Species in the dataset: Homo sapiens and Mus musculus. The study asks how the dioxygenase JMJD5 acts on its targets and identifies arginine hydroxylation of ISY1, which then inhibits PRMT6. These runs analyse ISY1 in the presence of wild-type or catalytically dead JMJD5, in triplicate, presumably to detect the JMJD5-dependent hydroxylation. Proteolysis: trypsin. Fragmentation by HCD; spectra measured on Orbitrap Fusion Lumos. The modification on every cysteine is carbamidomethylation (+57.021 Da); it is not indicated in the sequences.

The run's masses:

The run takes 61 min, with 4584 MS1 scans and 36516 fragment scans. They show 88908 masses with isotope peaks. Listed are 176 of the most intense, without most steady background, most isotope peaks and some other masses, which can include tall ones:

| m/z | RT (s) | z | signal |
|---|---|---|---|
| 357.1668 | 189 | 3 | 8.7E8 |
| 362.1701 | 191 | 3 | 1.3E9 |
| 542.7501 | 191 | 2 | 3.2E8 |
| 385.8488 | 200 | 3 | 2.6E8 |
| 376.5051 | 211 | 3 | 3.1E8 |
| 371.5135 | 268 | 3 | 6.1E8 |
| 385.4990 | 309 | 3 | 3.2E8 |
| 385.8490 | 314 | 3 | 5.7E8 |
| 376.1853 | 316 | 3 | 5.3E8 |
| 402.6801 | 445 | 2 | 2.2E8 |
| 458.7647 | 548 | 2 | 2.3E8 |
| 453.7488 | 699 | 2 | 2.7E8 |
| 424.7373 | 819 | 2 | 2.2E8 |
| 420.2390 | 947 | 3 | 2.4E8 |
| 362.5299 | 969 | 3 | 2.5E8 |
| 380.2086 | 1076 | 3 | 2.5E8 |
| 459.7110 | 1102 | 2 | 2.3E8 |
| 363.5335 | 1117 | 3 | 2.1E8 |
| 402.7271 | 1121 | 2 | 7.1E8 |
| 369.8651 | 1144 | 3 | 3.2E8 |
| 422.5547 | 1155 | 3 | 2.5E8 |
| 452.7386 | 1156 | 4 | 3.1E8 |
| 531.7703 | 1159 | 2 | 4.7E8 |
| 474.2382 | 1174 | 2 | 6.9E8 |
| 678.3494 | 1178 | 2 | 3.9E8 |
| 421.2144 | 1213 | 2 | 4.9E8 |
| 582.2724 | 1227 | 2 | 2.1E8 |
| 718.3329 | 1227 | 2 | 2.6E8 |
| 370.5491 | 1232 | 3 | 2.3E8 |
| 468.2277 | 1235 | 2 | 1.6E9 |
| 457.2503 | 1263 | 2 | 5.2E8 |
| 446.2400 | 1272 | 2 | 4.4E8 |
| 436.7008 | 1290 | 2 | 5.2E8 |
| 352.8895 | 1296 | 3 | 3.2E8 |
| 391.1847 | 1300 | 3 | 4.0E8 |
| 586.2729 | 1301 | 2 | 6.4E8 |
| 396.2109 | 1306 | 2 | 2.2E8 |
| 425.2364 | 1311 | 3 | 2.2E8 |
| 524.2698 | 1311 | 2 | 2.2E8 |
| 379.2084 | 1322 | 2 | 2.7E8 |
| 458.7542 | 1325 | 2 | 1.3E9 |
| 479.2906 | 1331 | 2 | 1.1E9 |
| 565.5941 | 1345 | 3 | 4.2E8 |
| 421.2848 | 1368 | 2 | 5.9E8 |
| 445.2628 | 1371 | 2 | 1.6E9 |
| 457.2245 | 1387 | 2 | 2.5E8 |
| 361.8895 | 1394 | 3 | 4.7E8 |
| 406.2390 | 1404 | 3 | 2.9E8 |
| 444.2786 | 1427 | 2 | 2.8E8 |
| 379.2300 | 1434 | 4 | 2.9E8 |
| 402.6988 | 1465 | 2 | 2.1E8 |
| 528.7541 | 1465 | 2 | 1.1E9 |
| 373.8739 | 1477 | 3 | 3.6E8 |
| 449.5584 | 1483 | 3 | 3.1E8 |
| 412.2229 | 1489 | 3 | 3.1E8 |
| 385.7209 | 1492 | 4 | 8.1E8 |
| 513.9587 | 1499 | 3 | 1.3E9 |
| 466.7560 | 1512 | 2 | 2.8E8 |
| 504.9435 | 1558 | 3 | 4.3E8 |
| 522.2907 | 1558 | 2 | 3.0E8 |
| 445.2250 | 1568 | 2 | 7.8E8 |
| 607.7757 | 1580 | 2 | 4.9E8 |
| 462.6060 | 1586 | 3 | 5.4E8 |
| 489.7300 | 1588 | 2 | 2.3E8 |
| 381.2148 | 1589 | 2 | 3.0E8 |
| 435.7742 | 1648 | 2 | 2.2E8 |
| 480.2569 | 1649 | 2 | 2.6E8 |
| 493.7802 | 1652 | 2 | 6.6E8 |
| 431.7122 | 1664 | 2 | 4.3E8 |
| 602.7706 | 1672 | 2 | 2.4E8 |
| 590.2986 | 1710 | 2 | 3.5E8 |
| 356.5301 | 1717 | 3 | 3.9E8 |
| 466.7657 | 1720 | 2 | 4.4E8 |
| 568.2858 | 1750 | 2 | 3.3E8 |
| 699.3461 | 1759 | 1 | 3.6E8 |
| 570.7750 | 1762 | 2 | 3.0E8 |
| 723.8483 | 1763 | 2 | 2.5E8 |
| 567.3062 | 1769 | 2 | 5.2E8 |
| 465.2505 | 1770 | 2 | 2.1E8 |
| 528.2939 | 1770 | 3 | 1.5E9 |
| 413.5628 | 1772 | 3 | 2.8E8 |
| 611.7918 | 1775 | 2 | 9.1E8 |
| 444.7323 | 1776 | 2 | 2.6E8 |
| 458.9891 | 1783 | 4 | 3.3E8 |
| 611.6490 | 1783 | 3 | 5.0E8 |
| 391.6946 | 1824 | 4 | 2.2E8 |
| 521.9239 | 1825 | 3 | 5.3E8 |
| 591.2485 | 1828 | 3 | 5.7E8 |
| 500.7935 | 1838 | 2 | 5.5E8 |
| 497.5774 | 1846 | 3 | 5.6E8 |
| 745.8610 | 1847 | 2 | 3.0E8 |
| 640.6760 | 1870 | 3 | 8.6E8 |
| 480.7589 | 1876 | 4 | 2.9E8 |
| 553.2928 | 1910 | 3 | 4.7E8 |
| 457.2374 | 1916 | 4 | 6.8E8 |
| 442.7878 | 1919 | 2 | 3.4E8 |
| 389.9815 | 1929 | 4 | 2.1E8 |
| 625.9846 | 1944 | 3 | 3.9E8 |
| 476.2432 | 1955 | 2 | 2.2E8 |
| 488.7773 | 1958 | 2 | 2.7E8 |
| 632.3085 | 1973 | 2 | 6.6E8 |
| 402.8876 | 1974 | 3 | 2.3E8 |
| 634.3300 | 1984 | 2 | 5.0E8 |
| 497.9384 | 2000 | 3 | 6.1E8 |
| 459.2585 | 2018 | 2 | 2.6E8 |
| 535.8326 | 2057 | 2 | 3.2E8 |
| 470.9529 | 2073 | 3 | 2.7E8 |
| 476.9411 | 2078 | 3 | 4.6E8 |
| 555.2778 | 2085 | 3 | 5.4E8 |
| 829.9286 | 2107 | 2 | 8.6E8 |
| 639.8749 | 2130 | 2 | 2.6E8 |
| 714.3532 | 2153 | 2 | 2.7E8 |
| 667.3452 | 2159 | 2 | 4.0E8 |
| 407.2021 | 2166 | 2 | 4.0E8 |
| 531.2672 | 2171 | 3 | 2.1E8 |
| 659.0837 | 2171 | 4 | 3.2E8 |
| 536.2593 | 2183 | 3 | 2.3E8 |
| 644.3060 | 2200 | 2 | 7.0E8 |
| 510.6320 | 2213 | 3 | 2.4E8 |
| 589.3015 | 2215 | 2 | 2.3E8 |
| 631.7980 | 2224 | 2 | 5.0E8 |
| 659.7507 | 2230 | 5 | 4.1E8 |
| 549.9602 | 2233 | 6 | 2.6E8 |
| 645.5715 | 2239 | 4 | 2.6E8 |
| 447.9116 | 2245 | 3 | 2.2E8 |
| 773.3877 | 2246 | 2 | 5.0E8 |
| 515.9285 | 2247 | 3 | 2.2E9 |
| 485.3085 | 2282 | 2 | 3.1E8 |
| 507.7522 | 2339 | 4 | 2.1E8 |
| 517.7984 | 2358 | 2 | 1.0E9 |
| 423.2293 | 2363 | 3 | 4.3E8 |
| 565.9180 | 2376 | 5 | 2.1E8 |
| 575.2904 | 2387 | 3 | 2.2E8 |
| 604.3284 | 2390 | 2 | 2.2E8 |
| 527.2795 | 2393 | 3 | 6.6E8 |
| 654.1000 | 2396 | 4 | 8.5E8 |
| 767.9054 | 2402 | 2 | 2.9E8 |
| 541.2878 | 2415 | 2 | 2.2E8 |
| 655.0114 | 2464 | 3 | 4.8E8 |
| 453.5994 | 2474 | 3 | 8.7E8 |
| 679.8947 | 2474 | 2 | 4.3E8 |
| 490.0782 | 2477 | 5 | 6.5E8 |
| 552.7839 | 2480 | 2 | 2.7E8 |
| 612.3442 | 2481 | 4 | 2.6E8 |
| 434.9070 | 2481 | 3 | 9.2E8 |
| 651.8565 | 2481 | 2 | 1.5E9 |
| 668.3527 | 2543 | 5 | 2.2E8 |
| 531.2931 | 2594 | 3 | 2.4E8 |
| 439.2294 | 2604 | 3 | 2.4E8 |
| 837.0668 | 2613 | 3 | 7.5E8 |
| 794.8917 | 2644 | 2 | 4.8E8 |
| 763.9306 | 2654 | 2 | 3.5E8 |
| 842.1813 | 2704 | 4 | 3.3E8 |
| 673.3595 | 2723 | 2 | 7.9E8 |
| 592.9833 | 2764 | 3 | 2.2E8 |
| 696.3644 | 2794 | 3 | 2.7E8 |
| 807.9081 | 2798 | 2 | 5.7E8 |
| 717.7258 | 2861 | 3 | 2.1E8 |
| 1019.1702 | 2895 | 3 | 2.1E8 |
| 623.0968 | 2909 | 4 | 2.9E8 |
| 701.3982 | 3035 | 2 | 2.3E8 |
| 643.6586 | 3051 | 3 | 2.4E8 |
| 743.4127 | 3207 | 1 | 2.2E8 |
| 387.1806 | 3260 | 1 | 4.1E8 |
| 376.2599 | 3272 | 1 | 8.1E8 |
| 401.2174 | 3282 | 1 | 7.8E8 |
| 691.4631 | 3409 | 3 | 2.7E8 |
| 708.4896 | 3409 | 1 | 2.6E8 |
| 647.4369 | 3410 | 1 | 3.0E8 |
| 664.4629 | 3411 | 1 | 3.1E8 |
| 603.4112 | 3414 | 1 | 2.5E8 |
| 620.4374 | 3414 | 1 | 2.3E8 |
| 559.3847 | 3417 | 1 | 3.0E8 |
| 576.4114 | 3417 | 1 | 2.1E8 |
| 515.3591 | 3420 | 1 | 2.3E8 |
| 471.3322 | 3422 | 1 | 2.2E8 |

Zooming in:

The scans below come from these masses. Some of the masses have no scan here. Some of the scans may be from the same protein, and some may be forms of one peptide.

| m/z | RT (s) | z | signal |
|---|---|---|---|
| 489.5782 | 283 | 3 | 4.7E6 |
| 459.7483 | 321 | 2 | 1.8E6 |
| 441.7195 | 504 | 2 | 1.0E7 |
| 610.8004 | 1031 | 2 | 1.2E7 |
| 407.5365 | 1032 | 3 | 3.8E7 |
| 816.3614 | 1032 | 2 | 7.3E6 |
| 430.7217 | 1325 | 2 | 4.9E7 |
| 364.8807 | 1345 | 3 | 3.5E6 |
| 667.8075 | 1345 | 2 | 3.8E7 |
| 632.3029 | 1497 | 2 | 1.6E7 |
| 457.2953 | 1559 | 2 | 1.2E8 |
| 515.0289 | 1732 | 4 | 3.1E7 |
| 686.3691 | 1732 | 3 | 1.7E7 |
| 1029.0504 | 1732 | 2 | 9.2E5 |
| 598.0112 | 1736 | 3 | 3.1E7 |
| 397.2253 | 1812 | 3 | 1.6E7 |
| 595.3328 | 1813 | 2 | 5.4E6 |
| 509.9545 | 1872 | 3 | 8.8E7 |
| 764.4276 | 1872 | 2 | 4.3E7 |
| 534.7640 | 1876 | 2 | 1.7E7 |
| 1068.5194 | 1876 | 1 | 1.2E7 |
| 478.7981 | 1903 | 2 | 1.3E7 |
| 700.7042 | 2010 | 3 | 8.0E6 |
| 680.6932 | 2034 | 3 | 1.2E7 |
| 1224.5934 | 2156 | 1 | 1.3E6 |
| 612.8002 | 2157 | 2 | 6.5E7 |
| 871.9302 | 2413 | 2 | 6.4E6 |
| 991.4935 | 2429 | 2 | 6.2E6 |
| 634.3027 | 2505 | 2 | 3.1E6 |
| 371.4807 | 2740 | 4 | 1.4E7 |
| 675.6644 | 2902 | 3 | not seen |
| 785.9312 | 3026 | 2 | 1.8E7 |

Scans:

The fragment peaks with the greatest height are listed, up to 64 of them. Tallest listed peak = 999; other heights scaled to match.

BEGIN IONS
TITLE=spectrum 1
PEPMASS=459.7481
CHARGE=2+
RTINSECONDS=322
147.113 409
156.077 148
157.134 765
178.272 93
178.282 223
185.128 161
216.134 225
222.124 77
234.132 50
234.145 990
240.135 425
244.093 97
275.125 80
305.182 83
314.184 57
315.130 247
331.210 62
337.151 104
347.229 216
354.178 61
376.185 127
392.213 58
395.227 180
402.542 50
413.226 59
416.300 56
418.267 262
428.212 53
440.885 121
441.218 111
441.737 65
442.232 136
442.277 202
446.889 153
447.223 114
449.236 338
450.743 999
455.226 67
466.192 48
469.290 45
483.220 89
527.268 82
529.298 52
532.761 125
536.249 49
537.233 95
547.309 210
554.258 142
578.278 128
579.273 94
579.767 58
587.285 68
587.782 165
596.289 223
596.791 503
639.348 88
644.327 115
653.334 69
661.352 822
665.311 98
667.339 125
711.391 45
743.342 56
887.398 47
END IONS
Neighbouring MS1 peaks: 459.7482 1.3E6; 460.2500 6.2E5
Possible identities:
1) EKNEAISK - 0.99
Fragment matches: 147.11 = y1, 216.13 = y2-H2O, 234.15 = y2, 240.14 = b2-H2O, 244.09 = internal NE, 315.13 = internal NEA, 347.23 = y3, 354.18 = b3-H2O, 395.23 = y7++, 418.27 = y4, 428.21 = internal NEAI, 450.74 = prec-H2O++, 483.22 = b4-H2O, 529.30 = y5-H2O, 547.31 = y5, 554.26 = b5-H2O, 644.33 = y6-NH3, 661.35 = y6, 667.34 = b6-H2O
Probably co-isolated: ALQRQNSEGSASK (3+), giving 185.13 = b2, 305.18 = y3, 392.21 = y4, 449.24 = y5, 469.29 = b4, 578.28 = y6, 665.31 = y7, 711.39 = b6

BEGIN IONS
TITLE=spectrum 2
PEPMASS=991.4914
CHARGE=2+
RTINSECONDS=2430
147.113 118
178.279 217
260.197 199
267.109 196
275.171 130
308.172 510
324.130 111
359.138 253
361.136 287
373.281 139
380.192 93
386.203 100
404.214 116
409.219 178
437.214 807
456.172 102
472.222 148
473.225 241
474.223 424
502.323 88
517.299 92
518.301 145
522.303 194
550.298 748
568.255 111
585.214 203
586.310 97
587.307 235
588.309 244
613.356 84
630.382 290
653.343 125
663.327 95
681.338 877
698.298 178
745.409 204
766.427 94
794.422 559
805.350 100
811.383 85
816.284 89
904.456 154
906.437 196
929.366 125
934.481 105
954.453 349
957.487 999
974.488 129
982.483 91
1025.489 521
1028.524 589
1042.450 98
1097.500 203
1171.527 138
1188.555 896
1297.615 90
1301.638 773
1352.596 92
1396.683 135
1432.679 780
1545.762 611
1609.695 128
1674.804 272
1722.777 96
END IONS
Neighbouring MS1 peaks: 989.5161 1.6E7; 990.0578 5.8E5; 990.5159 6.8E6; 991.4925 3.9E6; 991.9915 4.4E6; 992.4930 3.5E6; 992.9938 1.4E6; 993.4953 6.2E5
Possible identities:
1) LGHELMLCAPDDQELLK - 0.99
Fragment matches: 147.11 = y1, 260.20 = y2, 267.11 = internal HE, 308.17 = b3, 324.13 = internal GHE, 373.28 = y3, 380.19 = internal HEL, 409.22 = a4, 437.21 = b4, 456.17 = internal PDDQ, 502.32 = y4, 522.30 = a5, 550.30 = b5, 585.21 = internal PDDQE, 613.36 = y5-NH3, 630.38 = y5, 653.34 = a6, 663.33 = b6-H2O, 681.34 = b6, 698.30 = internal PDDQEL, 745.41 = y6, 766.43 = a7, 794.42 = b7, 805.35 = b14++, 906.44 = y15++, 954.45 = b8, 957.49 = y8, 982.48 = prec-H2O++, 1025.49 = b9, 1028.52 = y9, 1171.53 = y10-NH3, 1188.56 = y10, 1301.64 = y11, 1352.60 = b12, 1432.68 = y12, 1545.76 = y13, 1609.70 = b14, 1674.80 = y14, 1722.78 = b15

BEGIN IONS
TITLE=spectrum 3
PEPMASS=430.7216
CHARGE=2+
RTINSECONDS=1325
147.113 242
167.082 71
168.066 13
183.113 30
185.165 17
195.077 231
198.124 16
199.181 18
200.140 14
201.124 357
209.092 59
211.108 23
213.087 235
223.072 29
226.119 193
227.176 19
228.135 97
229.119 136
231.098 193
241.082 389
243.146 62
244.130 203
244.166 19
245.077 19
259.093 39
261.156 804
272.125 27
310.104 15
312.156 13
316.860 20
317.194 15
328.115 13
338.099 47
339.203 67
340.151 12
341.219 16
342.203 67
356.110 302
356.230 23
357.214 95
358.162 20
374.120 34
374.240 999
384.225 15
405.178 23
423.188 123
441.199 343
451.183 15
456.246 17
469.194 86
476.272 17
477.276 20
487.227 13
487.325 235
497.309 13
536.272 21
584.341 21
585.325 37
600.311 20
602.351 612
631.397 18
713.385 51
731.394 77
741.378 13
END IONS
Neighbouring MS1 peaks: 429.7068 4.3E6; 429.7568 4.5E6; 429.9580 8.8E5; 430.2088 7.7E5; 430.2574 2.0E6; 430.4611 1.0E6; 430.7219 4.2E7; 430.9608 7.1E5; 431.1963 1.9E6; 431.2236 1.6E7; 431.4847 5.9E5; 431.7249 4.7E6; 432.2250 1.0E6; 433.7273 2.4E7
Possible identities:
1) EEDILNK - 0.99
Fragment matches: 147.11 = y1, 199.18 = internal IL-CO, 200.14 = internal LN-CO, 201.12 = internal DI-CO, 227.18 = internal IL, 228.14 = internal LN, 229.12 = internal DI, 231.10 = a2, 241.08 = b2-H2O, 243.15 = y2-H2O, 244.13 = y2-NH3, 244.17 = y4++, 245.08 = internal ED, 259.09 = b2, 261.16 = y2, 340.15 = internal EDI-H2O, 341.22 = internal ILN, 342.20 = internal DIL, 356.11 = b3-H2O, 356.23 = y3-H2O, 357.21 = y3-NH3, 358.16 = internal EDI, 374.12 = b3, 374.24 = y3, 456.25 = internal DILN, 469.19 = b4-H2O, 487.33 = y4, 584.34 = y5-H2O, 585.33 = y5-NH3, 602.35 = y5, 713.39 = y6-H2O, 731.39 = y6

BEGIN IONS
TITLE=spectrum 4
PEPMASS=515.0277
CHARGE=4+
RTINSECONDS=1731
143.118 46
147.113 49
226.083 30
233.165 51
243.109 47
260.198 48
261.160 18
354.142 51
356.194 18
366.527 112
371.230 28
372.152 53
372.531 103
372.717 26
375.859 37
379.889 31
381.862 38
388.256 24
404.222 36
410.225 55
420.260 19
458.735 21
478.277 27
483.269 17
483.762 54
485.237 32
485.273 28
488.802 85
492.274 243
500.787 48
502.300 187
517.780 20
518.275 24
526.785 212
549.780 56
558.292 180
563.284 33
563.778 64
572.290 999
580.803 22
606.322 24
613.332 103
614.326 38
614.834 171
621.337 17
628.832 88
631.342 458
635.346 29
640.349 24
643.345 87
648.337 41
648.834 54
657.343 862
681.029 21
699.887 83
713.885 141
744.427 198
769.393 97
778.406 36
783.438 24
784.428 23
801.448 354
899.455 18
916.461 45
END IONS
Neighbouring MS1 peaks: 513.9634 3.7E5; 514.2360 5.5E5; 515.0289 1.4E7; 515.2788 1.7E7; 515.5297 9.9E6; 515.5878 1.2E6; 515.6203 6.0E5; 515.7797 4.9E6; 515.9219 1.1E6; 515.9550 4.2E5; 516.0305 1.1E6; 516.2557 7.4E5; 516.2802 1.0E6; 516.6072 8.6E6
Possible identities:
1) QVRNLRSECIGLENQIK - 0.99
Fragment matches: 147.11 = y1, 243.11 = internal NQ, 260.20 = y2, 354.14 = internal ENQ-H2O, 356.19 = internal NQI, 371.23 = y3-NH3, 372.15 = internal ENQ, 372.72 = y6++, 381.86 = b9+++, 388.26 = y3, 483.27 = b8-H2O++, 483.76 = b8-NH3++, 485.24 = internal LENQ, 485.27 = y4-NH3, 492.27 = b8++, 502.30 = y4, 563.28 = b9-H2O++, 563.78 = b9-NH3++, 572.29 = b9++, 613.33 = y5-H2O, 628.83 = b10++, 631.34 = y5, 648.34 = b11-H2O++, 648.83 = b11-NH3++, 657.34 = b11++, 713.89 = b12++, 744.43 = y6, 769.39 = b13-H2O++, 778.41 = b13++, 783.44 = y7-H2O, 784.43 = y7-NH3, 801.45 = y7, 899.46 = b15++

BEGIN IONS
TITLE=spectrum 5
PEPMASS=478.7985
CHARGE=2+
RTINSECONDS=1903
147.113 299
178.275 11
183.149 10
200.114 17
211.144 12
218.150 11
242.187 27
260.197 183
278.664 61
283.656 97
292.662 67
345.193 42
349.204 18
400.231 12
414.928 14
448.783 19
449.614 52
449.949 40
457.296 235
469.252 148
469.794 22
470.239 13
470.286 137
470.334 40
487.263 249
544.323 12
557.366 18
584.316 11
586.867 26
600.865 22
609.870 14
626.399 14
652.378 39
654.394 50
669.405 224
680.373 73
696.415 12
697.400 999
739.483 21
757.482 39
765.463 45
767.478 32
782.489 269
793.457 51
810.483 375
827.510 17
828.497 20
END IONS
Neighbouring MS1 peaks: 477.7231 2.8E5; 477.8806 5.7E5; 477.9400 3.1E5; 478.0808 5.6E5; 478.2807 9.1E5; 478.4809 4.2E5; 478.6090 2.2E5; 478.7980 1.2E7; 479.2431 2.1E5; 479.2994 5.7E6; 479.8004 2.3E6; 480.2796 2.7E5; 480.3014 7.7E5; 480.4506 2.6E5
Possible identities:
1) [+43.0058]-RSLSPLIK - 0.85
2) none of these - 0.15
Fragment matches: 147.11 = y1, 183.15 = internal PL-CO, 200.11 = b1, 211.14 = internal PL, 242.19 = y2-H2O, 260.20 = y2, 283.66 = b5-H2O++, 292.66 = b5++, 349.20 = b6++, 400.23 = b3, 469.25 = b4-H2O, 469.79 = prec-H2O++, 470.24 = b4-NH3, 470.29 = prec-NH3++, 470.33 = y4, 487.26 = b4, 557.37 = y5, 584.32 = b5, 669.41 = a6, 680.37 = b6-NH3, 697.40 = b6, 757.48 = y7, 782.49 = a7, 793.46 = b7-NH3, 810.48 = b7

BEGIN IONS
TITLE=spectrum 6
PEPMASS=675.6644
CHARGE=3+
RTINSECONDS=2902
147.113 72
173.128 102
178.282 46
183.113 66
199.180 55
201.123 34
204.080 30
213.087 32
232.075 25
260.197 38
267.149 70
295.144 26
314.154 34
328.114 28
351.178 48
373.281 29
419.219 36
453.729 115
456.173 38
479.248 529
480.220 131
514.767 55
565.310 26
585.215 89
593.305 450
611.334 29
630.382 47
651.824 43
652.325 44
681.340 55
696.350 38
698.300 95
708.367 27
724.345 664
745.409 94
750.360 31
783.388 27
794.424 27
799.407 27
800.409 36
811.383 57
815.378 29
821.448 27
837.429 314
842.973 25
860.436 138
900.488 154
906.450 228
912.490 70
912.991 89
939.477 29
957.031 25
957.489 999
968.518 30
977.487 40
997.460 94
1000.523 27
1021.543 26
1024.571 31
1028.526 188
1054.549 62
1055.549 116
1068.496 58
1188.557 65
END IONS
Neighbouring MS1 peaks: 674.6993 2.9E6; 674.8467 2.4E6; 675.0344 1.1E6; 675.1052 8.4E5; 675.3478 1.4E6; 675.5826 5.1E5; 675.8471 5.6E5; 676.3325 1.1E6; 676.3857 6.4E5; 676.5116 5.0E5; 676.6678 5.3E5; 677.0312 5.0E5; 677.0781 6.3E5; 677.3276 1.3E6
Compared with scan 2, the neutral mass is about 43.00 Da heavier. Recurring here: scan 2's y1, y2, y3, y5, y6, y8, y9 and y10. Shifted by that mass: that scan's b3 to 351.18, b4 to 480.22, b5 to 593.31, b6 to 724.35, b7 to 837.43.
Possible identities:
1) [+43.0058]-LGHELMLCAPDDQELLK - 0.85
2) none of these - 0.15
Fragment matches: 147.11 = y1, 204.08 = internal CA-CO, 213.09 = internal PD, 232.08 = internal CA, 260.20 = y2, 328.11 = internal PDD, 351.18 = b3, 373.28 = y3, 419.22 = b7++, 456.17 = internal PDDQ, 479.25 = y8++, 480.22 = b4, 514.77 = y9++, 565.31 = a5, 585.22 = internal PDDQE, 593.31 = b5, 630.38 = y5, 696.35 = a6, 698.30 = b12++, 724.35 = b6, 745.41 = y6, 837.43 = b7, 860.44 = y7, 939.48 = y8-H2O, 957.49 = y8, 997.46 = b8, 1028.53 = y9, 1068.50 = b9, 1188.56 = y10

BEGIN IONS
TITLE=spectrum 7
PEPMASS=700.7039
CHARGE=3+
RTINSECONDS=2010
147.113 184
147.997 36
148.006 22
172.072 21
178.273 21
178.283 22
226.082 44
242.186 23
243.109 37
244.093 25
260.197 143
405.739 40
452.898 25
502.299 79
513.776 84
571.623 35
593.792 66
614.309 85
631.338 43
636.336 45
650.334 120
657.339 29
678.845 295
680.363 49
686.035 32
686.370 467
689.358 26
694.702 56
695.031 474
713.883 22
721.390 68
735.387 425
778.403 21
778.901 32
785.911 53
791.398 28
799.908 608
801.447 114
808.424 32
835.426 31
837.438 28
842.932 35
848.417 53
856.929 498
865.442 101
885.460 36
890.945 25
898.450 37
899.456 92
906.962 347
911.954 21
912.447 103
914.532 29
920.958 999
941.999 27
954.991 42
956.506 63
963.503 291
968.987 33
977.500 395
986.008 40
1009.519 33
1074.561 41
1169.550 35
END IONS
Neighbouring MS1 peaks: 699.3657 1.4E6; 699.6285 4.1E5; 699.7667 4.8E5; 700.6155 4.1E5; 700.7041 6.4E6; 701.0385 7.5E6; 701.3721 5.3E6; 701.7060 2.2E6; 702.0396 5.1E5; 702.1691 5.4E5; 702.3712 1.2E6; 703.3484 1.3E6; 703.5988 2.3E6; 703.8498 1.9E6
Relative to scan 4, this peptide measures about 43.01 Da heavier. Shared peaks include scan 4's y1, y2, y4, y5 and y7. Moved by the same mass, divided by the ion's charge: that scan's b8++ to 513.78, b9++ to 593.79, b10++ to 650.33, b11++ to 678.85, b12++ to 735.39.
Possible identities:
1) [+43.0058]-QVRNLRSECIGLENQIK - 0.80
2) none of these - 0.20
Fragment matches: 147.11 = y1, 172.07 = b1, 226.08 = internal EN-H2O, 242.19 = y2-H2O, 243.11 = internal NQ, 244.09 = internal EN, 260.20 = y2, 405.74 = b6++, 502.30 = y4, 513.78 = b8++, 593.79 = b9++, 614.31 = y5-NH3, 631.34 = y5, 650.33 = b10++, 678.85 = b11++, 694.70 = prec-H2O+++, 695.03 = prec-NH3+++, 735.39 = b12++, 791.40 = b13-NH3++, 799.91 = b13++, 801.45 = y7, 837.44 = y14++, 848.42 = b14-NH3++, 856.93 = b14++, 911.95 = b15-H2O++, 912.45 = b15-NH3++, 914.53 = y8, 920.96 = b15++, 956.51 = y16-NH3++, 968.99 = b16-NH3++, 977.50 = b16++, 1009.52 = b8-NH3, 1074.56 = y9, 1169.55 = b9-NH3

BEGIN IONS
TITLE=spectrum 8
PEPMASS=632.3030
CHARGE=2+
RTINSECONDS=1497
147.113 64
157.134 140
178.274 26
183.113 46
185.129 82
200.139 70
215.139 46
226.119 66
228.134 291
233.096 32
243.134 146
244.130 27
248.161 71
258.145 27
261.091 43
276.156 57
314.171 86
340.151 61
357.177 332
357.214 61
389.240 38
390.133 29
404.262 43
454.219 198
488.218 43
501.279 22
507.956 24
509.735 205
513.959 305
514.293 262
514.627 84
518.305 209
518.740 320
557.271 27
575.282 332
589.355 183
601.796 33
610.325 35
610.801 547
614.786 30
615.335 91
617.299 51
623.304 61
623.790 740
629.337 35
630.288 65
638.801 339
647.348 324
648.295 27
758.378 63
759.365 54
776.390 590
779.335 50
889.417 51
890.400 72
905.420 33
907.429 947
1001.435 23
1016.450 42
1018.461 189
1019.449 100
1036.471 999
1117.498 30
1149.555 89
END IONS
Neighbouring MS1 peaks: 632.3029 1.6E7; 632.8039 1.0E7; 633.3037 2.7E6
Possible identities:
1) [+43.0058]-AIEMEENRTK - 0.85
2) none of these - 0.15
Fragment matches: 147.11 = y1, 200.14 = a2, 215.14 = internal IE-CO, 228.13 = b2, 233.10 = internal EM-CO, 243.13 = internal IE, 248.16 = y2, 261.09 = internal EM, 357.18 = b3, 390.13 = internal EME, 404.26 = y3, 454.22 = y7++, 488.22 = b4, 501.28 = y4-NH3, 509.74 = y8-H2O++, 518.31 = y4, 518.74 = y8++, 575.28 = y9++, 623.30 = prec-H2O++, 623.79 = prec-NH3++, 629.34 = y5-H2O, 647.35 = y5, 758.38 = y6-H2O, 759.37 = y6-NH3, 776.39 = y6, 889.42 = y7-H2O, 890.40 = y7-NH3, 907.43 = y7, 1016.45 = b8, 1018.46 = y8-H2O, 1019.45 = y8-NH3, 1036.47 = y8, 1117.50 = b9, 1149.56 = y9

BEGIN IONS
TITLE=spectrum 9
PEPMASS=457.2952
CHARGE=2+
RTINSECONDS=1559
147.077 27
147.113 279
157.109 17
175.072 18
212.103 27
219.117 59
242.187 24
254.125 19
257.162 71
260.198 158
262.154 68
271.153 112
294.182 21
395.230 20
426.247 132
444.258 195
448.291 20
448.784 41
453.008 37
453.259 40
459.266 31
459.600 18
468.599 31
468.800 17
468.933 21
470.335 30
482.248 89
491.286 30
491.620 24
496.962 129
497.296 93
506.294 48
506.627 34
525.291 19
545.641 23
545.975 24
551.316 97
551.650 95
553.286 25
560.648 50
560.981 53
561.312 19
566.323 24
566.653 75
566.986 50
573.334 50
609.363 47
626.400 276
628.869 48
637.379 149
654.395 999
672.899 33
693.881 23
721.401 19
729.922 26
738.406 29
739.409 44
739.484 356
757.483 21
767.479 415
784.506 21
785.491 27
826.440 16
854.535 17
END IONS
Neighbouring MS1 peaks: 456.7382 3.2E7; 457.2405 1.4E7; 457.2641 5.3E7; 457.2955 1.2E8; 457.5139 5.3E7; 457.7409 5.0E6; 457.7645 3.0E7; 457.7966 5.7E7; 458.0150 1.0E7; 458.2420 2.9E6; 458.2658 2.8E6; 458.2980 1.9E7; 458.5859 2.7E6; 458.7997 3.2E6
Relative to scan 5, this peptide measures about 43.01 Da lighter. Recurring here: that scan's y1, y2, y4 and y7. Shifted by that mass: scan 5's b4 to 444.26, b6 to 654.40, b7 to 767.48.
Possible identities:
1) RSLSPLIK - 0.99
Fragment matches: 147.11 = y1, 242.19 = y2-H2O, 260.20 = y2, 262.15 = b5-H2O++, 426.25 = b4-H2O, 444.26 = b4, 448.29 = prec-H2O++, 448.78 = prec-NH3++, 470.34 = y4, 626.40 = a6, 654.40 = b6, 739.48 = a7, 757.48 = y7, 767.48 = b7

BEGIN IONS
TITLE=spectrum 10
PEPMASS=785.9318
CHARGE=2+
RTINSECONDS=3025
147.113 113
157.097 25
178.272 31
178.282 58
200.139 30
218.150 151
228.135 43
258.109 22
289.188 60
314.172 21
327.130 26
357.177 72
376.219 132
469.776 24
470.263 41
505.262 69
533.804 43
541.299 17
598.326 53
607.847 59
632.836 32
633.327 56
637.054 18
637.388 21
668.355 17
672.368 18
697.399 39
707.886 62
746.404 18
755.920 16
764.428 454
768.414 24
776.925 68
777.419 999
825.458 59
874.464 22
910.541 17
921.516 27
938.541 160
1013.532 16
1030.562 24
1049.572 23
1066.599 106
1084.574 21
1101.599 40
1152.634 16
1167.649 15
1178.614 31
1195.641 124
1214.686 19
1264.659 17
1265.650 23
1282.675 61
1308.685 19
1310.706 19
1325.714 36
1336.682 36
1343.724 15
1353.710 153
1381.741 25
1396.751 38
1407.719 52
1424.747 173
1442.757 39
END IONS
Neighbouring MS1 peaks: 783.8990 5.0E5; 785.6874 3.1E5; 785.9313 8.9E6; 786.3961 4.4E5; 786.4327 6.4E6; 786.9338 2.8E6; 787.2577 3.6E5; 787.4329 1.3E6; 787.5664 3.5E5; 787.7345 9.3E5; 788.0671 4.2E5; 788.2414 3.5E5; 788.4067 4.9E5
Possible identities:
1) [+43.0058]-LAELARQLQESAAK - 0.85
2) none of these - 0.15
Fragment matches: 147.11 = y1, 157.10 = b1, 200.14 = a2, 218.15 = y2, 228.14 = b2, 258.11 = internal QE, 289.19 = y3, 314.17 = internal AEL, 357.18 = b3, 376.22 = y4, 469.78 = b8++, 470.26 = b4, 505.26 = y5, 533.80 = b9++, 541.30 = b5, 598.33 = b10++, 607.85 = y11++, 632.84 = b11-H2O++, 633.33 = y6, 668.36 = b12-H2O++, 672.37 = y12++, 697.40 = b6, 707.89 = y13++, 746.40 = y7, 776.93 = prec-H2O++, 777.42 = prec-NH3++, 825.46 = b7, 874.46 = y8, 910.54 = a8, 921.52 = b8-NH3, 938.54 = b8, 1013.53 = y9-NH3, 1030.56 = y9, 1049.57 = b9-NH3, 1066.60 = b9, 1084.57 = y10-NH3, 1101.60 = y10, 1167.65 = a10, 1178.61 = b10-NH3, 1195.64 = b10, 1214.69 = y11, 1264.66 = b11-H2O, 1265.65 = b11-NH3, 1282.68 = b11, 1325.71 = y12-H2O, 1336.68 = b12-NH3, 1343.72 = y12, 1353.71 = b12, 1396.75 = y13-H2O, 1407.72 = b13-NH3, 1424.75 = b13

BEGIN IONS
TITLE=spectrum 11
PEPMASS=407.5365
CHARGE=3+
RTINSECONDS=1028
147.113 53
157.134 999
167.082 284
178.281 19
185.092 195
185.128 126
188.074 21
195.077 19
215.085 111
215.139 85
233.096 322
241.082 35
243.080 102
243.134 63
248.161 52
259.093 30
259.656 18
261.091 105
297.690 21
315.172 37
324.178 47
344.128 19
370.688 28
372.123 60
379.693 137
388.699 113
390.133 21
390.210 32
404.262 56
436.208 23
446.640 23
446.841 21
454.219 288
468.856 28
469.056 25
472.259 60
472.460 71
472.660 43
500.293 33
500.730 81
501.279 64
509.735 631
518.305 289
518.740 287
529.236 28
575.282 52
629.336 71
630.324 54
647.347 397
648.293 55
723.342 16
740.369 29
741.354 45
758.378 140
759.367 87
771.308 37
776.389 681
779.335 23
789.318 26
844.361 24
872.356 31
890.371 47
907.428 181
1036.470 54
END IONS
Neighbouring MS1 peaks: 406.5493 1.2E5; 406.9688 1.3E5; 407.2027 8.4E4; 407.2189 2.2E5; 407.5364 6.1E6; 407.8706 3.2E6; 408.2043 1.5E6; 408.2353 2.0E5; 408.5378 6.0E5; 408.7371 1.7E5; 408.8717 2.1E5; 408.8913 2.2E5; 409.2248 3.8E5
Against scan 8, the neutral mass is about 43.00 Da lighter. The peaks in common include scan 8's y4, y5, y6, y7, y7++, y8, y8++ and y9++. Moved by the same mass: scan 8's b2 to 185.13.
Possible identities:
1) AIEMEENRTK - 0.99
Fragment matches: 147.11 = y1, 157.13 = a2, 185.13 = b2, 215.14 = internal IE-CO, 233.10 = internal EM-CO, 241.08 = internal EE-H2O, 243.08 = internal EM-H2O, 243.13 = internal IE, 248.16 = y2, 259.09 = internal EE, 259.66 = y4++, 261.09 = internal EM, 315.17 = y5-H2O++, 324.18 = y5++, 372.12 = internal EME-H2O, 379.69 = y6-H2O++, 388.70 = y6++, 390.13 = internal EME, 404.26 = y3, 454.22 = y7++, 500.29 = y4-H2O, 501.28 = y4-NH3, 509.74 = y8-H2O++, 518.31 = y4, 518.74 = y8++, 529.24 = b9-NH3++, 575.28 = y9++, 629.34 = y5-H2O, 630.32 = y5-NH3, 647.35 = y5, 758.38 = y6-H2O, 759.37 = y6-NH3, 776.39 = y6, 907.43 = y7, 1036.47 = y8

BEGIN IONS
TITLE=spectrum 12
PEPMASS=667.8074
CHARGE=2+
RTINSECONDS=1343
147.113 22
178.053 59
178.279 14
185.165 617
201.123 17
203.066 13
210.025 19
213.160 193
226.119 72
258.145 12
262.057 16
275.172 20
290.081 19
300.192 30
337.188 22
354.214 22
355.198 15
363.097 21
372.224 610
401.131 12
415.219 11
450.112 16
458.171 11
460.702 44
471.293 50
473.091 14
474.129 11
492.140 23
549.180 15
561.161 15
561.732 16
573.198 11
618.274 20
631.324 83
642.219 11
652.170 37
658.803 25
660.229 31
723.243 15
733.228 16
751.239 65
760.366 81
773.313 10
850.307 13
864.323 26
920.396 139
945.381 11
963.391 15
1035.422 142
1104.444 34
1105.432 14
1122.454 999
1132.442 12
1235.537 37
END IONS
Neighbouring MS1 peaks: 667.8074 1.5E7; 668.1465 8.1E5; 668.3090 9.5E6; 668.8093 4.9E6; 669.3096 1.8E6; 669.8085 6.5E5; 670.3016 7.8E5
Possible identities:
1) VISDCECVPQK - 0.99
Fragment matches: 147.11 = y1, 185.17 = a2, 201.12 = internal IS, 203.07 = internal SD, 213.16 = b2, 226.12 = internal PQ, 258.15 = y2-NH3, 275.17 = y2, 290.08 = internal CE, 300.19 = b3, 354.21 = y3-H2O, 355.20 = y3-NH3, 363.10 = internal SDC, 372.22 = y3, 415.22 = b4, 450.11 = internal CEC, 460.70 = y7++, 471.29 = y4, 492.14 = internal SDCE, 549.18 = internal CECV, 561.73 = y9++, 618.27 = y10++, 631.32 = y5, 658.80 = prec-H2O++, 760.37 = y6, 864.32 = b7, 920.40 = y7, 945.38 = b8-H2O, 963.39 = b8, 1035.42 = y8, 1104.44 = y9-H2O, 1105.43 = y9-NH3, 1122.45 = y9, 1235.54 = y10

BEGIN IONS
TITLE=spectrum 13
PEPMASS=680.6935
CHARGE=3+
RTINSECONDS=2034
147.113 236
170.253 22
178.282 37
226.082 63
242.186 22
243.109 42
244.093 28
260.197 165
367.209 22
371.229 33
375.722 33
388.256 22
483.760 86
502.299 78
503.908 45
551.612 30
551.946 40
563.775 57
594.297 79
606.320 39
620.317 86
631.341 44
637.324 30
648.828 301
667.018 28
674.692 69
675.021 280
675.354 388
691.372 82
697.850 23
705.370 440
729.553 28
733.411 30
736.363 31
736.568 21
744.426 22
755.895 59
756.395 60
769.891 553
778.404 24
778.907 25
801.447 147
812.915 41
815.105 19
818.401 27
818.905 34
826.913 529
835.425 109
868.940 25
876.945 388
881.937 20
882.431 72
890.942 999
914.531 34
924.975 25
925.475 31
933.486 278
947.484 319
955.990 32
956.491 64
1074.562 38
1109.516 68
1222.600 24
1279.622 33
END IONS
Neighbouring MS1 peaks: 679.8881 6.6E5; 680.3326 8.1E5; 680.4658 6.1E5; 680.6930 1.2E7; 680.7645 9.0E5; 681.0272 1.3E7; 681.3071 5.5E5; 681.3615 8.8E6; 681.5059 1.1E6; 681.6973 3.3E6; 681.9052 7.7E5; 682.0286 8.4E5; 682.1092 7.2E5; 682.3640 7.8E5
Compared with scan 4, this peptide measures about 17.02 Da lighter. Recurring here: scan 4's y1, y2, y3, y4, y5, y6 and y7. Shifted by that mass, divided by the ion's charge: scan 4's b8++ to 483.76, b9++ to 563.78, b10++ to 620.32, b11++ to 648.83, b12++ to 705.37.
Possible identities:
1) [-17.0265]-QVRNLRSECIGLENQIK - 0.99
Fragment matches: 147.11 = y1, 226.08 = internal EN-H2O, 242.19 = y2-H2O, 243.11 = internal NQ, 244.09 = internal EN, 260.20 = y2, 367.21 = b3, 371.23 = y3-NH3, 375.72 = b6++, 388.26 = y3, 483.76 = b8++, 502.30 = y4, 563.78 = b9++, 620.32 = b10++, 631.34 = y5, 648.83 = b11++, 674.69 = prec-H2O+++, 675.02 = prec-NH3+++, 675.35 = prec-NH3+++ isotope, 705.37 = b12++, 733.41 = b6-NH3, 744.43 = y6, 769.89 = b13++, 801.45 = y7, 818.40 = b14-NH3++, 818.91 = b14-NH3++ isotope, 826.91 = b14++, 881.94 = b15-H2O++, 882.43 = b15-NH3++, 890.94 = b15++, 914.53 = y8, 947.48 = b16++, 1074.56 = y9, 1109.52 = b9-NH3, 1222.60 = b10-NH3, 1279.62 = b11-NH3

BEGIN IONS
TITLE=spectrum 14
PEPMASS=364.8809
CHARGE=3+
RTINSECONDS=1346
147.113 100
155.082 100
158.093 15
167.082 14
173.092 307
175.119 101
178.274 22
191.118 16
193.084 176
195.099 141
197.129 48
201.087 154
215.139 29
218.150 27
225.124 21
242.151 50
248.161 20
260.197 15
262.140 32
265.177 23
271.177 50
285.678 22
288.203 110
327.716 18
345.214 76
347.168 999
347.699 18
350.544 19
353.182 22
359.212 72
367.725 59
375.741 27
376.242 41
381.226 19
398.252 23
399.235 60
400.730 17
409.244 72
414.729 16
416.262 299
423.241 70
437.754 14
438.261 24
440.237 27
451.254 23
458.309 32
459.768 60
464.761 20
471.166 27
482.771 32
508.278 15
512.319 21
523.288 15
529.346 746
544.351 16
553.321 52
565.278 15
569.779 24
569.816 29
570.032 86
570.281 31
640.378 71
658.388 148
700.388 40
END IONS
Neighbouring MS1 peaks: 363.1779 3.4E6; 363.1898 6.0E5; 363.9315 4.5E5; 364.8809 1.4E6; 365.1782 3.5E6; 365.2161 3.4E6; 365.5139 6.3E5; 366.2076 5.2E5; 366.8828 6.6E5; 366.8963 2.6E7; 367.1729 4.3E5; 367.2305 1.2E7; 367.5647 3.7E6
Possible identities:
1) [+43.0058]-RRTLFQTK - 0.30
2) none of these - 0.70
Fragment matches: 147.11 = y1, 248.16 = y2, 285.68 = b4++, 359.21 = b5++, 414.73 = b6-NH3++, 423.24 = b6++, 438.26 = y7-H2O++, 440.24 = b3-NH3, 464.76 = b7-H2O++, 523.29 = y4, 553.32 = b4-NH3, 700.39 = b5-NH3

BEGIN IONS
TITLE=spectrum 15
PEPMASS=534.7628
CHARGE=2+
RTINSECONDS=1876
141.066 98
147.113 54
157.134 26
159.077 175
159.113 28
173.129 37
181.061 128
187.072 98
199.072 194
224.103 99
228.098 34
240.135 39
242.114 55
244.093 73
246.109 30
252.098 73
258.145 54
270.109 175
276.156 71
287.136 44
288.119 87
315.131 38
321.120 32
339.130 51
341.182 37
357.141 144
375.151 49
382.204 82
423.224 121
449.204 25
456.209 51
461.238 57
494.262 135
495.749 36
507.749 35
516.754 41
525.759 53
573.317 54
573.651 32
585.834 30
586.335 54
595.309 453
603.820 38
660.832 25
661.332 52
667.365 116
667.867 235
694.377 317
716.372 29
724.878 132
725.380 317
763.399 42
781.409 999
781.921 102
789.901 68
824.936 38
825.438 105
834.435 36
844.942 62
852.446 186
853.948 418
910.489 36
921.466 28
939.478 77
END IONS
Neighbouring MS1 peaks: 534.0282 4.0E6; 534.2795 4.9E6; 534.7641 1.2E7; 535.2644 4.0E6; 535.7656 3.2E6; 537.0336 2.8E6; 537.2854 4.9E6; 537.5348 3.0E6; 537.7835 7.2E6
Possible identities:
1) [+42.0106]-SSASVTAFEK - 0.99
Fragment matches: 141.07 = internal SA-H2O, 147.11 = y1, 159.08 = internal SA, 199.07 = b2-H2O, 228.10 = internal SAS-H2O, 246.11 = internal SAS, 258.15 = y2-H2O, 270.11 = b3-H2O, 276.16 = y2, 288.12 = b3, 357.14 = b4-H2O, 375.15 = b4, 382.20 = y7-H2O++, 423.22 = y3, 449.20 = internal TAFE, 456.21 = b5-H2O, 461.24 = y9-H2O++, 494.26 = y4, 525.76 = prec-H2O++, 595.31 = y5, 694.38 = y6, 763.40 = y7-H2O, 781.41 = y7, 834.44 = y8-H2O, 852.45 = y8, 921.47 = y9-H2O, 939.48 = y9

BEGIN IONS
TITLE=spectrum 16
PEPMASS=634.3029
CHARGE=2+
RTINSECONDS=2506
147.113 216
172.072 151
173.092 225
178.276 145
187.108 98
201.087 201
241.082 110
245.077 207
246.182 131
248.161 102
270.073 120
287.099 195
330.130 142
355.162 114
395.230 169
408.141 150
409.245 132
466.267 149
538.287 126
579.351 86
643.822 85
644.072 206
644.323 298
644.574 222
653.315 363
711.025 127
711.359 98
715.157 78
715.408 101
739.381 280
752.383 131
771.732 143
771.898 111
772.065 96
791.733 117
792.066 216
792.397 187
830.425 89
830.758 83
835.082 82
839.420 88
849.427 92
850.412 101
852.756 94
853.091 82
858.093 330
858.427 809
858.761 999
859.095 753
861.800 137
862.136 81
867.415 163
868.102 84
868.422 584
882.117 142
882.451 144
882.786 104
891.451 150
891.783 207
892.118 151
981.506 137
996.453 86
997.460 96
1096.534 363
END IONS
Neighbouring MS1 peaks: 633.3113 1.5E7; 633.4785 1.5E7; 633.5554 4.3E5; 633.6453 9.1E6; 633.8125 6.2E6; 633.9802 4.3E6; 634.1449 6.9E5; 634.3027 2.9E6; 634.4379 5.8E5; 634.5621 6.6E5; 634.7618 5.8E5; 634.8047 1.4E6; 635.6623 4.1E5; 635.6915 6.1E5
Possible identities:
1) [+43.0058]-QDLECLAFTK - 0.90
Fragment matches: 147.11 = y1, 172.07 = b1, 248.16 = y2, 270.07 = b2-NH3, 287.10 = b2, 395.23 = y3, 466.27 = y4, 579.35 = y5, 739.38 = y6, 850.41 = y7-H2O, 868.42 = y7, 981.51 = y8, 1096.53 = y9

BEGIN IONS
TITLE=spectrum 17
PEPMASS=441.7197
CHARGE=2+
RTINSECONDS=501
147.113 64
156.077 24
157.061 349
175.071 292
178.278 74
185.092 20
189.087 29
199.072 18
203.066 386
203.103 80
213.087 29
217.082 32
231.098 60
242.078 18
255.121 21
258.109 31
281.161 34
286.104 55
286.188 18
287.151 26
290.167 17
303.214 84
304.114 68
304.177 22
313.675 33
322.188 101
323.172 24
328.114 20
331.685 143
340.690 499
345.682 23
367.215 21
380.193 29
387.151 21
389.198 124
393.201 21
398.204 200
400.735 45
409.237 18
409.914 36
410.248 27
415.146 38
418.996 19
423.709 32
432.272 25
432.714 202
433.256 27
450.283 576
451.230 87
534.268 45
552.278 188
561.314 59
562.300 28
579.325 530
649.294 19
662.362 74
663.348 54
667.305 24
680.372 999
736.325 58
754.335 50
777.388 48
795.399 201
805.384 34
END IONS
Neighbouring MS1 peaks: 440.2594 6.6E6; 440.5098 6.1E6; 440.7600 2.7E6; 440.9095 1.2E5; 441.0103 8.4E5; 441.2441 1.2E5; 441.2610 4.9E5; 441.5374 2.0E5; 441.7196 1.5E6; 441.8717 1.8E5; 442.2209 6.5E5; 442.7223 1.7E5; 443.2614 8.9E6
Possible identities:
1) SDTEFRK - 0.99
Fragment matches: 147.11 = y1, 175.07 = a2, 189.09 = internal DT-CO, 199.07 = internal DT-H2O, 203.07 = b2, 203.10 = internal TE-CO, 213.09 = internal TE-H2O, 217.08 = internal DT, 231.10 = internal TE, 281.16 = y4-H2O++, 286.10 = b3-H2O, 286.19 = y2-NH3, 290.17 = y4++, 303.21 = y2, 304.11 = b3, 304.18 = internal FR, 331.69 = y5-H2O++, 340.69 = y5++, 389.20 = y6-H2O++, 398.20 = y6++, 415.15 = b4-H2O, 432.27 = y3-H2O, 432.71 = prec-H2O++, 433.26 = y3-NH3, 450.28 = y3, 534.27 = internal TEFR, 561.31 = y4-H2O, 562.30 = y4-NH3, 579.33 = y4, 662.36 = y5-H2O, 663.35 = y5-NH3, 680.37 = y5, 736.33 = b6, 777.39 = y6-H2O, 795.40 = y6

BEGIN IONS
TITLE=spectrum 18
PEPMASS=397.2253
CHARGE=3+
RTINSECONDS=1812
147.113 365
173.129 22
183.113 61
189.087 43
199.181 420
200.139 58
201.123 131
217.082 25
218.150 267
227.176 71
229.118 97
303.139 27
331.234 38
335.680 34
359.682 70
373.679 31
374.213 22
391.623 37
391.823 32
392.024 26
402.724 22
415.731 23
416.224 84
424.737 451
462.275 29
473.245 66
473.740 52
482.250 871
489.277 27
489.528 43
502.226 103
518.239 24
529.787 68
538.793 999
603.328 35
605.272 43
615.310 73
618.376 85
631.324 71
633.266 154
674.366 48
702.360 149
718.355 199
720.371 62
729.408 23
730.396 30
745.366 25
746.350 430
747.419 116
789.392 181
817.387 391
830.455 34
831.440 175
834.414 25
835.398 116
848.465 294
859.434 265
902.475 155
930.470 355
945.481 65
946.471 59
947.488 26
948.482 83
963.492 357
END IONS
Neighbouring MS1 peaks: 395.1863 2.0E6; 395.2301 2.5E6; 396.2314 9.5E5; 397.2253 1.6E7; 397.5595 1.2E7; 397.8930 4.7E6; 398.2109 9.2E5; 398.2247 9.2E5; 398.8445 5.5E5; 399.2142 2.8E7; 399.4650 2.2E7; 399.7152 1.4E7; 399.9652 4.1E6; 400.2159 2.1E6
Possible identities:
1) ILDTERMLAK - 0.99
Fragment matches: 147.11 = y1, 189.09 = internal DT-CO, 199.18 = a2, 200.14 = y2-H2O, 201.12 = y2-NH3, 217.08 = internal DT, 218.15 = y2, 227.18 = b2, 229.12 = internal LD, 331.23 = y3, 374.21 = y6++, 415.73 = y7-H2O++, 416.22 = y7-NH3++, 424.74 = y7++, 462.28 = y4, 473.25 = y8-H2O++, 473.74 = y8-NH3++, 482.25 = y8++, 502.23 = internal DTER, 518.24 = internal TERM, 529.79 = y9-H2O++, 538.79 = y9++, 618.38 = y5, 729.41 = y6-H2O, 730.40 = y6-NH3, 747.42 = y6, 830.46 = y7-H2O, 831.44 = y7-NH3, 848.47 = y7, 859.43 = b7, 945.48 = y8-H2O, 946.47 = y8-NH3, 963.49 = y8

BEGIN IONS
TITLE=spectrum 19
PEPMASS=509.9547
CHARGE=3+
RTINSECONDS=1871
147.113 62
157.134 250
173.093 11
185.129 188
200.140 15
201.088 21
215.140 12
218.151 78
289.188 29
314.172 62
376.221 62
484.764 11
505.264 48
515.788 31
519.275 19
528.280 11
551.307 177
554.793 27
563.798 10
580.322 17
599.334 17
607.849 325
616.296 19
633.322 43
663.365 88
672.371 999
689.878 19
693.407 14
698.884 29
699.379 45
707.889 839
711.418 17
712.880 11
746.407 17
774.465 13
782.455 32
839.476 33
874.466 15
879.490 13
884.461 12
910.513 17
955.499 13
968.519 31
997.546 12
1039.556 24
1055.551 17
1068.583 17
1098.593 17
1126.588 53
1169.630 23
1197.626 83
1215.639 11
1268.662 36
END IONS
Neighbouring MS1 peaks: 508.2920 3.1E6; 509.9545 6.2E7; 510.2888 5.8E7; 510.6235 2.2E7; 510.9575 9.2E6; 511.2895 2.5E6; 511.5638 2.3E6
Compared with scan 10, the neutral mass is about 43.01 Da lighter. The peaks in common include scan 10's y4, y5, y6, y7, y8, y11++, y12++ and y13++. Shifted by that mass: that scan's b2 to 185.13, b3 to 314.17, b7 to 782.46.
Possible identities:
1) LAELARQLQESAAK - 0.99
Fragment matches: 147.11 = y1, 157.13 = a2, 173.09 = internal AE-CO, 185.13 = b2, 200.14 = y2-H2O, 201.09 = internal AE, 218.15 = y2, 289.19 = y3, 314.17 = b3, 376.22 = y4, 505.26 = y5, 515.79 = y9++, 551.31 = y10++, 599.33 = y11-NH3++, 607.85 = y11++, 616.30 = y6-NH3, 633.32 = y6, 663.37 = y12-H2O++, 672.37 = y12++, 698.88 = y13-H2O++, 699.38 = y13-NH3++, 707.89 = y13++, 746.41 = y7, 782.46 = b7, 874.47 = y8

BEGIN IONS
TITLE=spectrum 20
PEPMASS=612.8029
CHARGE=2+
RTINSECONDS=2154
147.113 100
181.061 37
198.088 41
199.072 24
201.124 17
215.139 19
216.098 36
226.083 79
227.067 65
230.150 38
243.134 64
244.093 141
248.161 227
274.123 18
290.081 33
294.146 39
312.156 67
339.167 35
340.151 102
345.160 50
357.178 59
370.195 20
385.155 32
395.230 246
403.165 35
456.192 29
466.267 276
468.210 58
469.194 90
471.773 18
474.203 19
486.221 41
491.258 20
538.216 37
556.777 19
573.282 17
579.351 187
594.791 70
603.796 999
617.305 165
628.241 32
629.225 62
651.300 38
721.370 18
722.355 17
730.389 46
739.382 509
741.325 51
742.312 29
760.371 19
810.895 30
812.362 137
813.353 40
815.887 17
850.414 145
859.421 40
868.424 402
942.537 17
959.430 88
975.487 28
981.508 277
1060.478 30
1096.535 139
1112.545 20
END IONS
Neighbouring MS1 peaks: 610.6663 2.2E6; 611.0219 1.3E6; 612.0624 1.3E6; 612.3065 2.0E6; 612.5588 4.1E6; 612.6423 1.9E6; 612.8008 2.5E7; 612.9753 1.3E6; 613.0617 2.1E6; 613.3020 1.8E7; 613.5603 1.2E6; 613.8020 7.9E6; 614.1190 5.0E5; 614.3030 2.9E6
Against scan 16, this peptide measures about 43.00 Da lighter. Recurring here: that scan's y2, y3, y4, y5, y6, y7, y8 and y9. Shifted by that mass: that scan's b2 to 244.09.
Possible identities:
1) QDLECLAFTK - 0.99
Fragment matches: 147.11 = y1, 215.14 = internal LE-CO, 216.10 = a2, 226.08 = b2-H2O, 227.07 = b2-NH3, 230.15 = y2-H2O, 243.13 = internal LE, 244.09 = b2, 248.16 = y2, 274.12 = internal CL, 290.08 = internal EC, 339.17 = b3-H2O, 340.15 = b3-NH3, 345.16 = internal CLA, 357.18 = b3, 370.20 = y6++, 385.16 = internal LEC-H2O, 395.23 = y3, 403.17 = internal LEC, 466.27 = y4, 468.21 = b4-H2O, 469.19 = b4-NH3, 474.20 = internal ECLA, 486.22 = b4, 491.26 = y8++, 579.35 = y5, 603.80 = prec-H2O++, 628.24 = b5-H2O, 629.23 = b5-NH3, 721.37 = y6-H2O, 722.36 = y6-NH3, 739.38 = y6, 741.33 = b6-H2O, 742.31 = b6-NH3, 812.36 = b7-H2O, 813.35 = b7-NH3, 850.41 = y7-H2O, 868.42 = y7, 959.43 = b8-H2O, 981.51 = y8, 1060.48 = b9-H2O, 1096.54 = y9

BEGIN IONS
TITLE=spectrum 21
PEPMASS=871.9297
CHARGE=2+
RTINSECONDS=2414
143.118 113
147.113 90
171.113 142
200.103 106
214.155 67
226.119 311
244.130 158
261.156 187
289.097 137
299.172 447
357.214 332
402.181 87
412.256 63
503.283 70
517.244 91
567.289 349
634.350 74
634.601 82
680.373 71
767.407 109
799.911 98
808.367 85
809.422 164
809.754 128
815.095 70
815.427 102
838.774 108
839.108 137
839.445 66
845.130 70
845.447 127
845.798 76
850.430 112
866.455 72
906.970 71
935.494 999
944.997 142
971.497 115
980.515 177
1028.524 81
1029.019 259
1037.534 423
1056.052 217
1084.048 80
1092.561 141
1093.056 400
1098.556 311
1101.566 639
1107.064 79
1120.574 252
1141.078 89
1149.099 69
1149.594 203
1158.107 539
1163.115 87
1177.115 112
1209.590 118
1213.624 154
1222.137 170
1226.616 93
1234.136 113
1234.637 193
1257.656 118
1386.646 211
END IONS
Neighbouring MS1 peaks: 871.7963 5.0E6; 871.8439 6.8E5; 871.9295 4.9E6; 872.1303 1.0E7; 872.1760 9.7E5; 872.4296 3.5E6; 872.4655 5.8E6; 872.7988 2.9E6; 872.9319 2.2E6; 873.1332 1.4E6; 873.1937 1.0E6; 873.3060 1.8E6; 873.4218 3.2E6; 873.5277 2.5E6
Possible identities:
1) [+43.0058]-SILCQYPASLPDAHK - 0.85
2) none of these - 0.15
Fragment matches: 147.11 = y1, 226.12 = b2-H2O, 244.13 = b2, 357.21 = b3, 402.18 = internal LCQ, 517.24 = b4, 567.29 = y5, 680.37 = y6, 767.41 = y7, 808.37 = b6, 935.49 = y9, 1098.56 = y10, 1209.59 = y11-NH3, 1226.62 = y11, 1386.65 = y12

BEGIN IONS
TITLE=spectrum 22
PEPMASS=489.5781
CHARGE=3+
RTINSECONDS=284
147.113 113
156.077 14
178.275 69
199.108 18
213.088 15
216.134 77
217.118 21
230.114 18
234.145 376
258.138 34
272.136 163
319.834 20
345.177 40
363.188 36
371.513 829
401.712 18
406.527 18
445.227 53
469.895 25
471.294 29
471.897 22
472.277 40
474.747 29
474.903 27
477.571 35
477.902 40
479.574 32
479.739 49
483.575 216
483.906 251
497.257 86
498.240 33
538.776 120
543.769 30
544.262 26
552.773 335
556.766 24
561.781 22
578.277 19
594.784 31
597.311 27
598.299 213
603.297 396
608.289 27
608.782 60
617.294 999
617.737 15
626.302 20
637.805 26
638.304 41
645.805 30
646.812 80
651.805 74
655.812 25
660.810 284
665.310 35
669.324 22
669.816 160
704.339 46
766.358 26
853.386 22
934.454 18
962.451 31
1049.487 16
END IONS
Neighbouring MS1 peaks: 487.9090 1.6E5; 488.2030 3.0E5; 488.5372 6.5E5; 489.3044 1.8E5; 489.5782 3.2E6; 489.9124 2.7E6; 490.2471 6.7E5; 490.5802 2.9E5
Possible identities:
1) RDSRVSTSSQESK - 0.99
Fragment matches: 147.11 = y1, 216.13 = y2-H2O, 217.12 = y2-NH3, 234.15 = y2, 258.14 = b4++, 272.14 = b2, 345.18 = y3-H2O, 363.19 = y3, 401.71 = b7++, 445.23 = b8++, 479.74 = b9-H2O++, 483.58 = prec-H2O+++, 483.91 = prec-NH3+++, 497.26 = b4-H2O, 498.24 = b4-NH3, 543.77 = b10-H2O++, 544.26 = b10-NH3++, 552.77 = b10++, 578.28 = y5, 597.31 = b5-NH3, 598.30 = y11++, 608.29 = b11-H2O++, 608.78 = b11-NH3++, 617.29 = b11++, 646.81 = y12-H2O++, 651.81 = b12-H2O++, 655.81 = y12++, 660.81 = b12++, 665.31 = y6, 766.36 = y7, 853.39 = y8, 934.45 = y9-H2O

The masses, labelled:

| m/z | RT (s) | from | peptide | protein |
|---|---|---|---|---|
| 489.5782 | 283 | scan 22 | RDSRVSTSSQESK | ZC3H14 |
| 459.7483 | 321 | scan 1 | EKNEAISK | HAUS6 |
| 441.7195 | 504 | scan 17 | SDTEFRK | HAUS6 |
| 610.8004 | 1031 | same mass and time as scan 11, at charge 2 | AIEMEENRTK | HAUS6 |
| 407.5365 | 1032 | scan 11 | AIEMEENRTK | HAUS6 |
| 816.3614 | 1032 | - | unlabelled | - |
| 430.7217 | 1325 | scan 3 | EEDILNK | HAUS6 (or a close relative) |
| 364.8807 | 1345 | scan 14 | [+43.0058]-RRTLFQTK (only a guess) | CTPS1, if the peptide is right |
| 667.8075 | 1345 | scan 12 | VISDCECVPQK | HAUS6 |
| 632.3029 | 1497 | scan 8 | [+43.0058]-AIEMEENRTK | HAUS6 |
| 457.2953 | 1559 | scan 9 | RSLSPLIK | HAUS6 |
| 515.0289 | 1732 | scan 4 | QVRNLRSECIGLENQIK | HAUS6 |
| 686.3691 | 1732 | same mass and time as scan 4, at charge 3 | QVRNLRSECIGLENQIK | HAUS6 |
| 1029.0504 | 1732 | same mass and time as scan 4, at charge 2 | QVRNLRSECIGLENQIK | HAUS6 |
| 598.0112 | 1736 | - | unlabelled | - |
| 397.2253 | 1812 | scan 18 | ILDTERMLAK | CSTF1 |
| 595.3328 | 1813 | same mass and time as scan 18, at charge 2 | ILDTERMLAK | CSTF1 |
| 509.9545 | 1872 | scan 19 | LAELARQLQESAAK | HAUS7 |
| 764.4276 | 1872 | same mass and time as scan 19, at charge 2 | LAELARQLQESAAK | HAUS7 |
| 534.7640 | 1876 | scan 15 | [+42.0106]-SSASVTAFEK | HAUS6 |
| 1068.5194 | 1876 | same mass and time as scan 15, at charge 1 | [+42.0106]-SSASVTAFEK | HAUS6 |
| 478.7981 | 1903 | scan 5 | [+43.0058]-RSLSPLIK | HAUS6 |
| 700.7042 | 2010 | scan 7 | [+43.0058]-QVRNLRSECIGLENQIK (uncertain) | HAUS6, if the peptide is right |
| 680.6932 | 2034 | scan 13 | [-17.0265]-QVRNLRSECIGLENQIK | HAUS6 |
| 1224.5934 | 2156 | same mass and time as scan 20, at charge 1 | QDLECLAFTK | HAUS6 |
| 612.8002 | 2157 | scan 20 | QDLECLAFTK | HAUS6 |
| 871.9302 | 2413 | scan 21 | [+43.0058]-SILCQYPASLPDAHK | HAUS6 |
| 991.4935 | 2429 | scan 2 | LGHELMLCAPDDQELLK | HAUS7 |
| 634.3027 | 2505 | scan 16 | [+43.0058]-QDLECLAFTK | HAUS6 |
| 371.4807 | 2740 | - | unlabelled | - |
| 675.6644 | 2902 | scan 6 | [+43.0058]-LGHELMLCAPDDQELLK | HAUS7 |
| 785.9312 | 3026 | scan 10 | [+43.0058]-LAELARQLQESAAK | HAUS7 |

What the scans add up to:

- Scans 1, 3, 4, 5, 8, 9, 11, 12, 13, 15, 16, 17, 20 and 21: 10 peptides of HAUS augmin-like complex subunit 6 (HAUS6, Q7Z4H7). These scans cover residues 2-11, 85-91, 200-216, 421-435, 490-497, 599-608, 658-668, 695-704, 905-912 and 936-942 of its 955 residues. 1 of the peptides could also come from a close relative. Scan 7 may belong here too.
- Scans 2, 6, 10 and 19: 2 peptides of HAUS augmin-like complex subunit 7 (HAUS7, Q99871). These scans cover residues 102-118 and 215-228 of its 358 residues.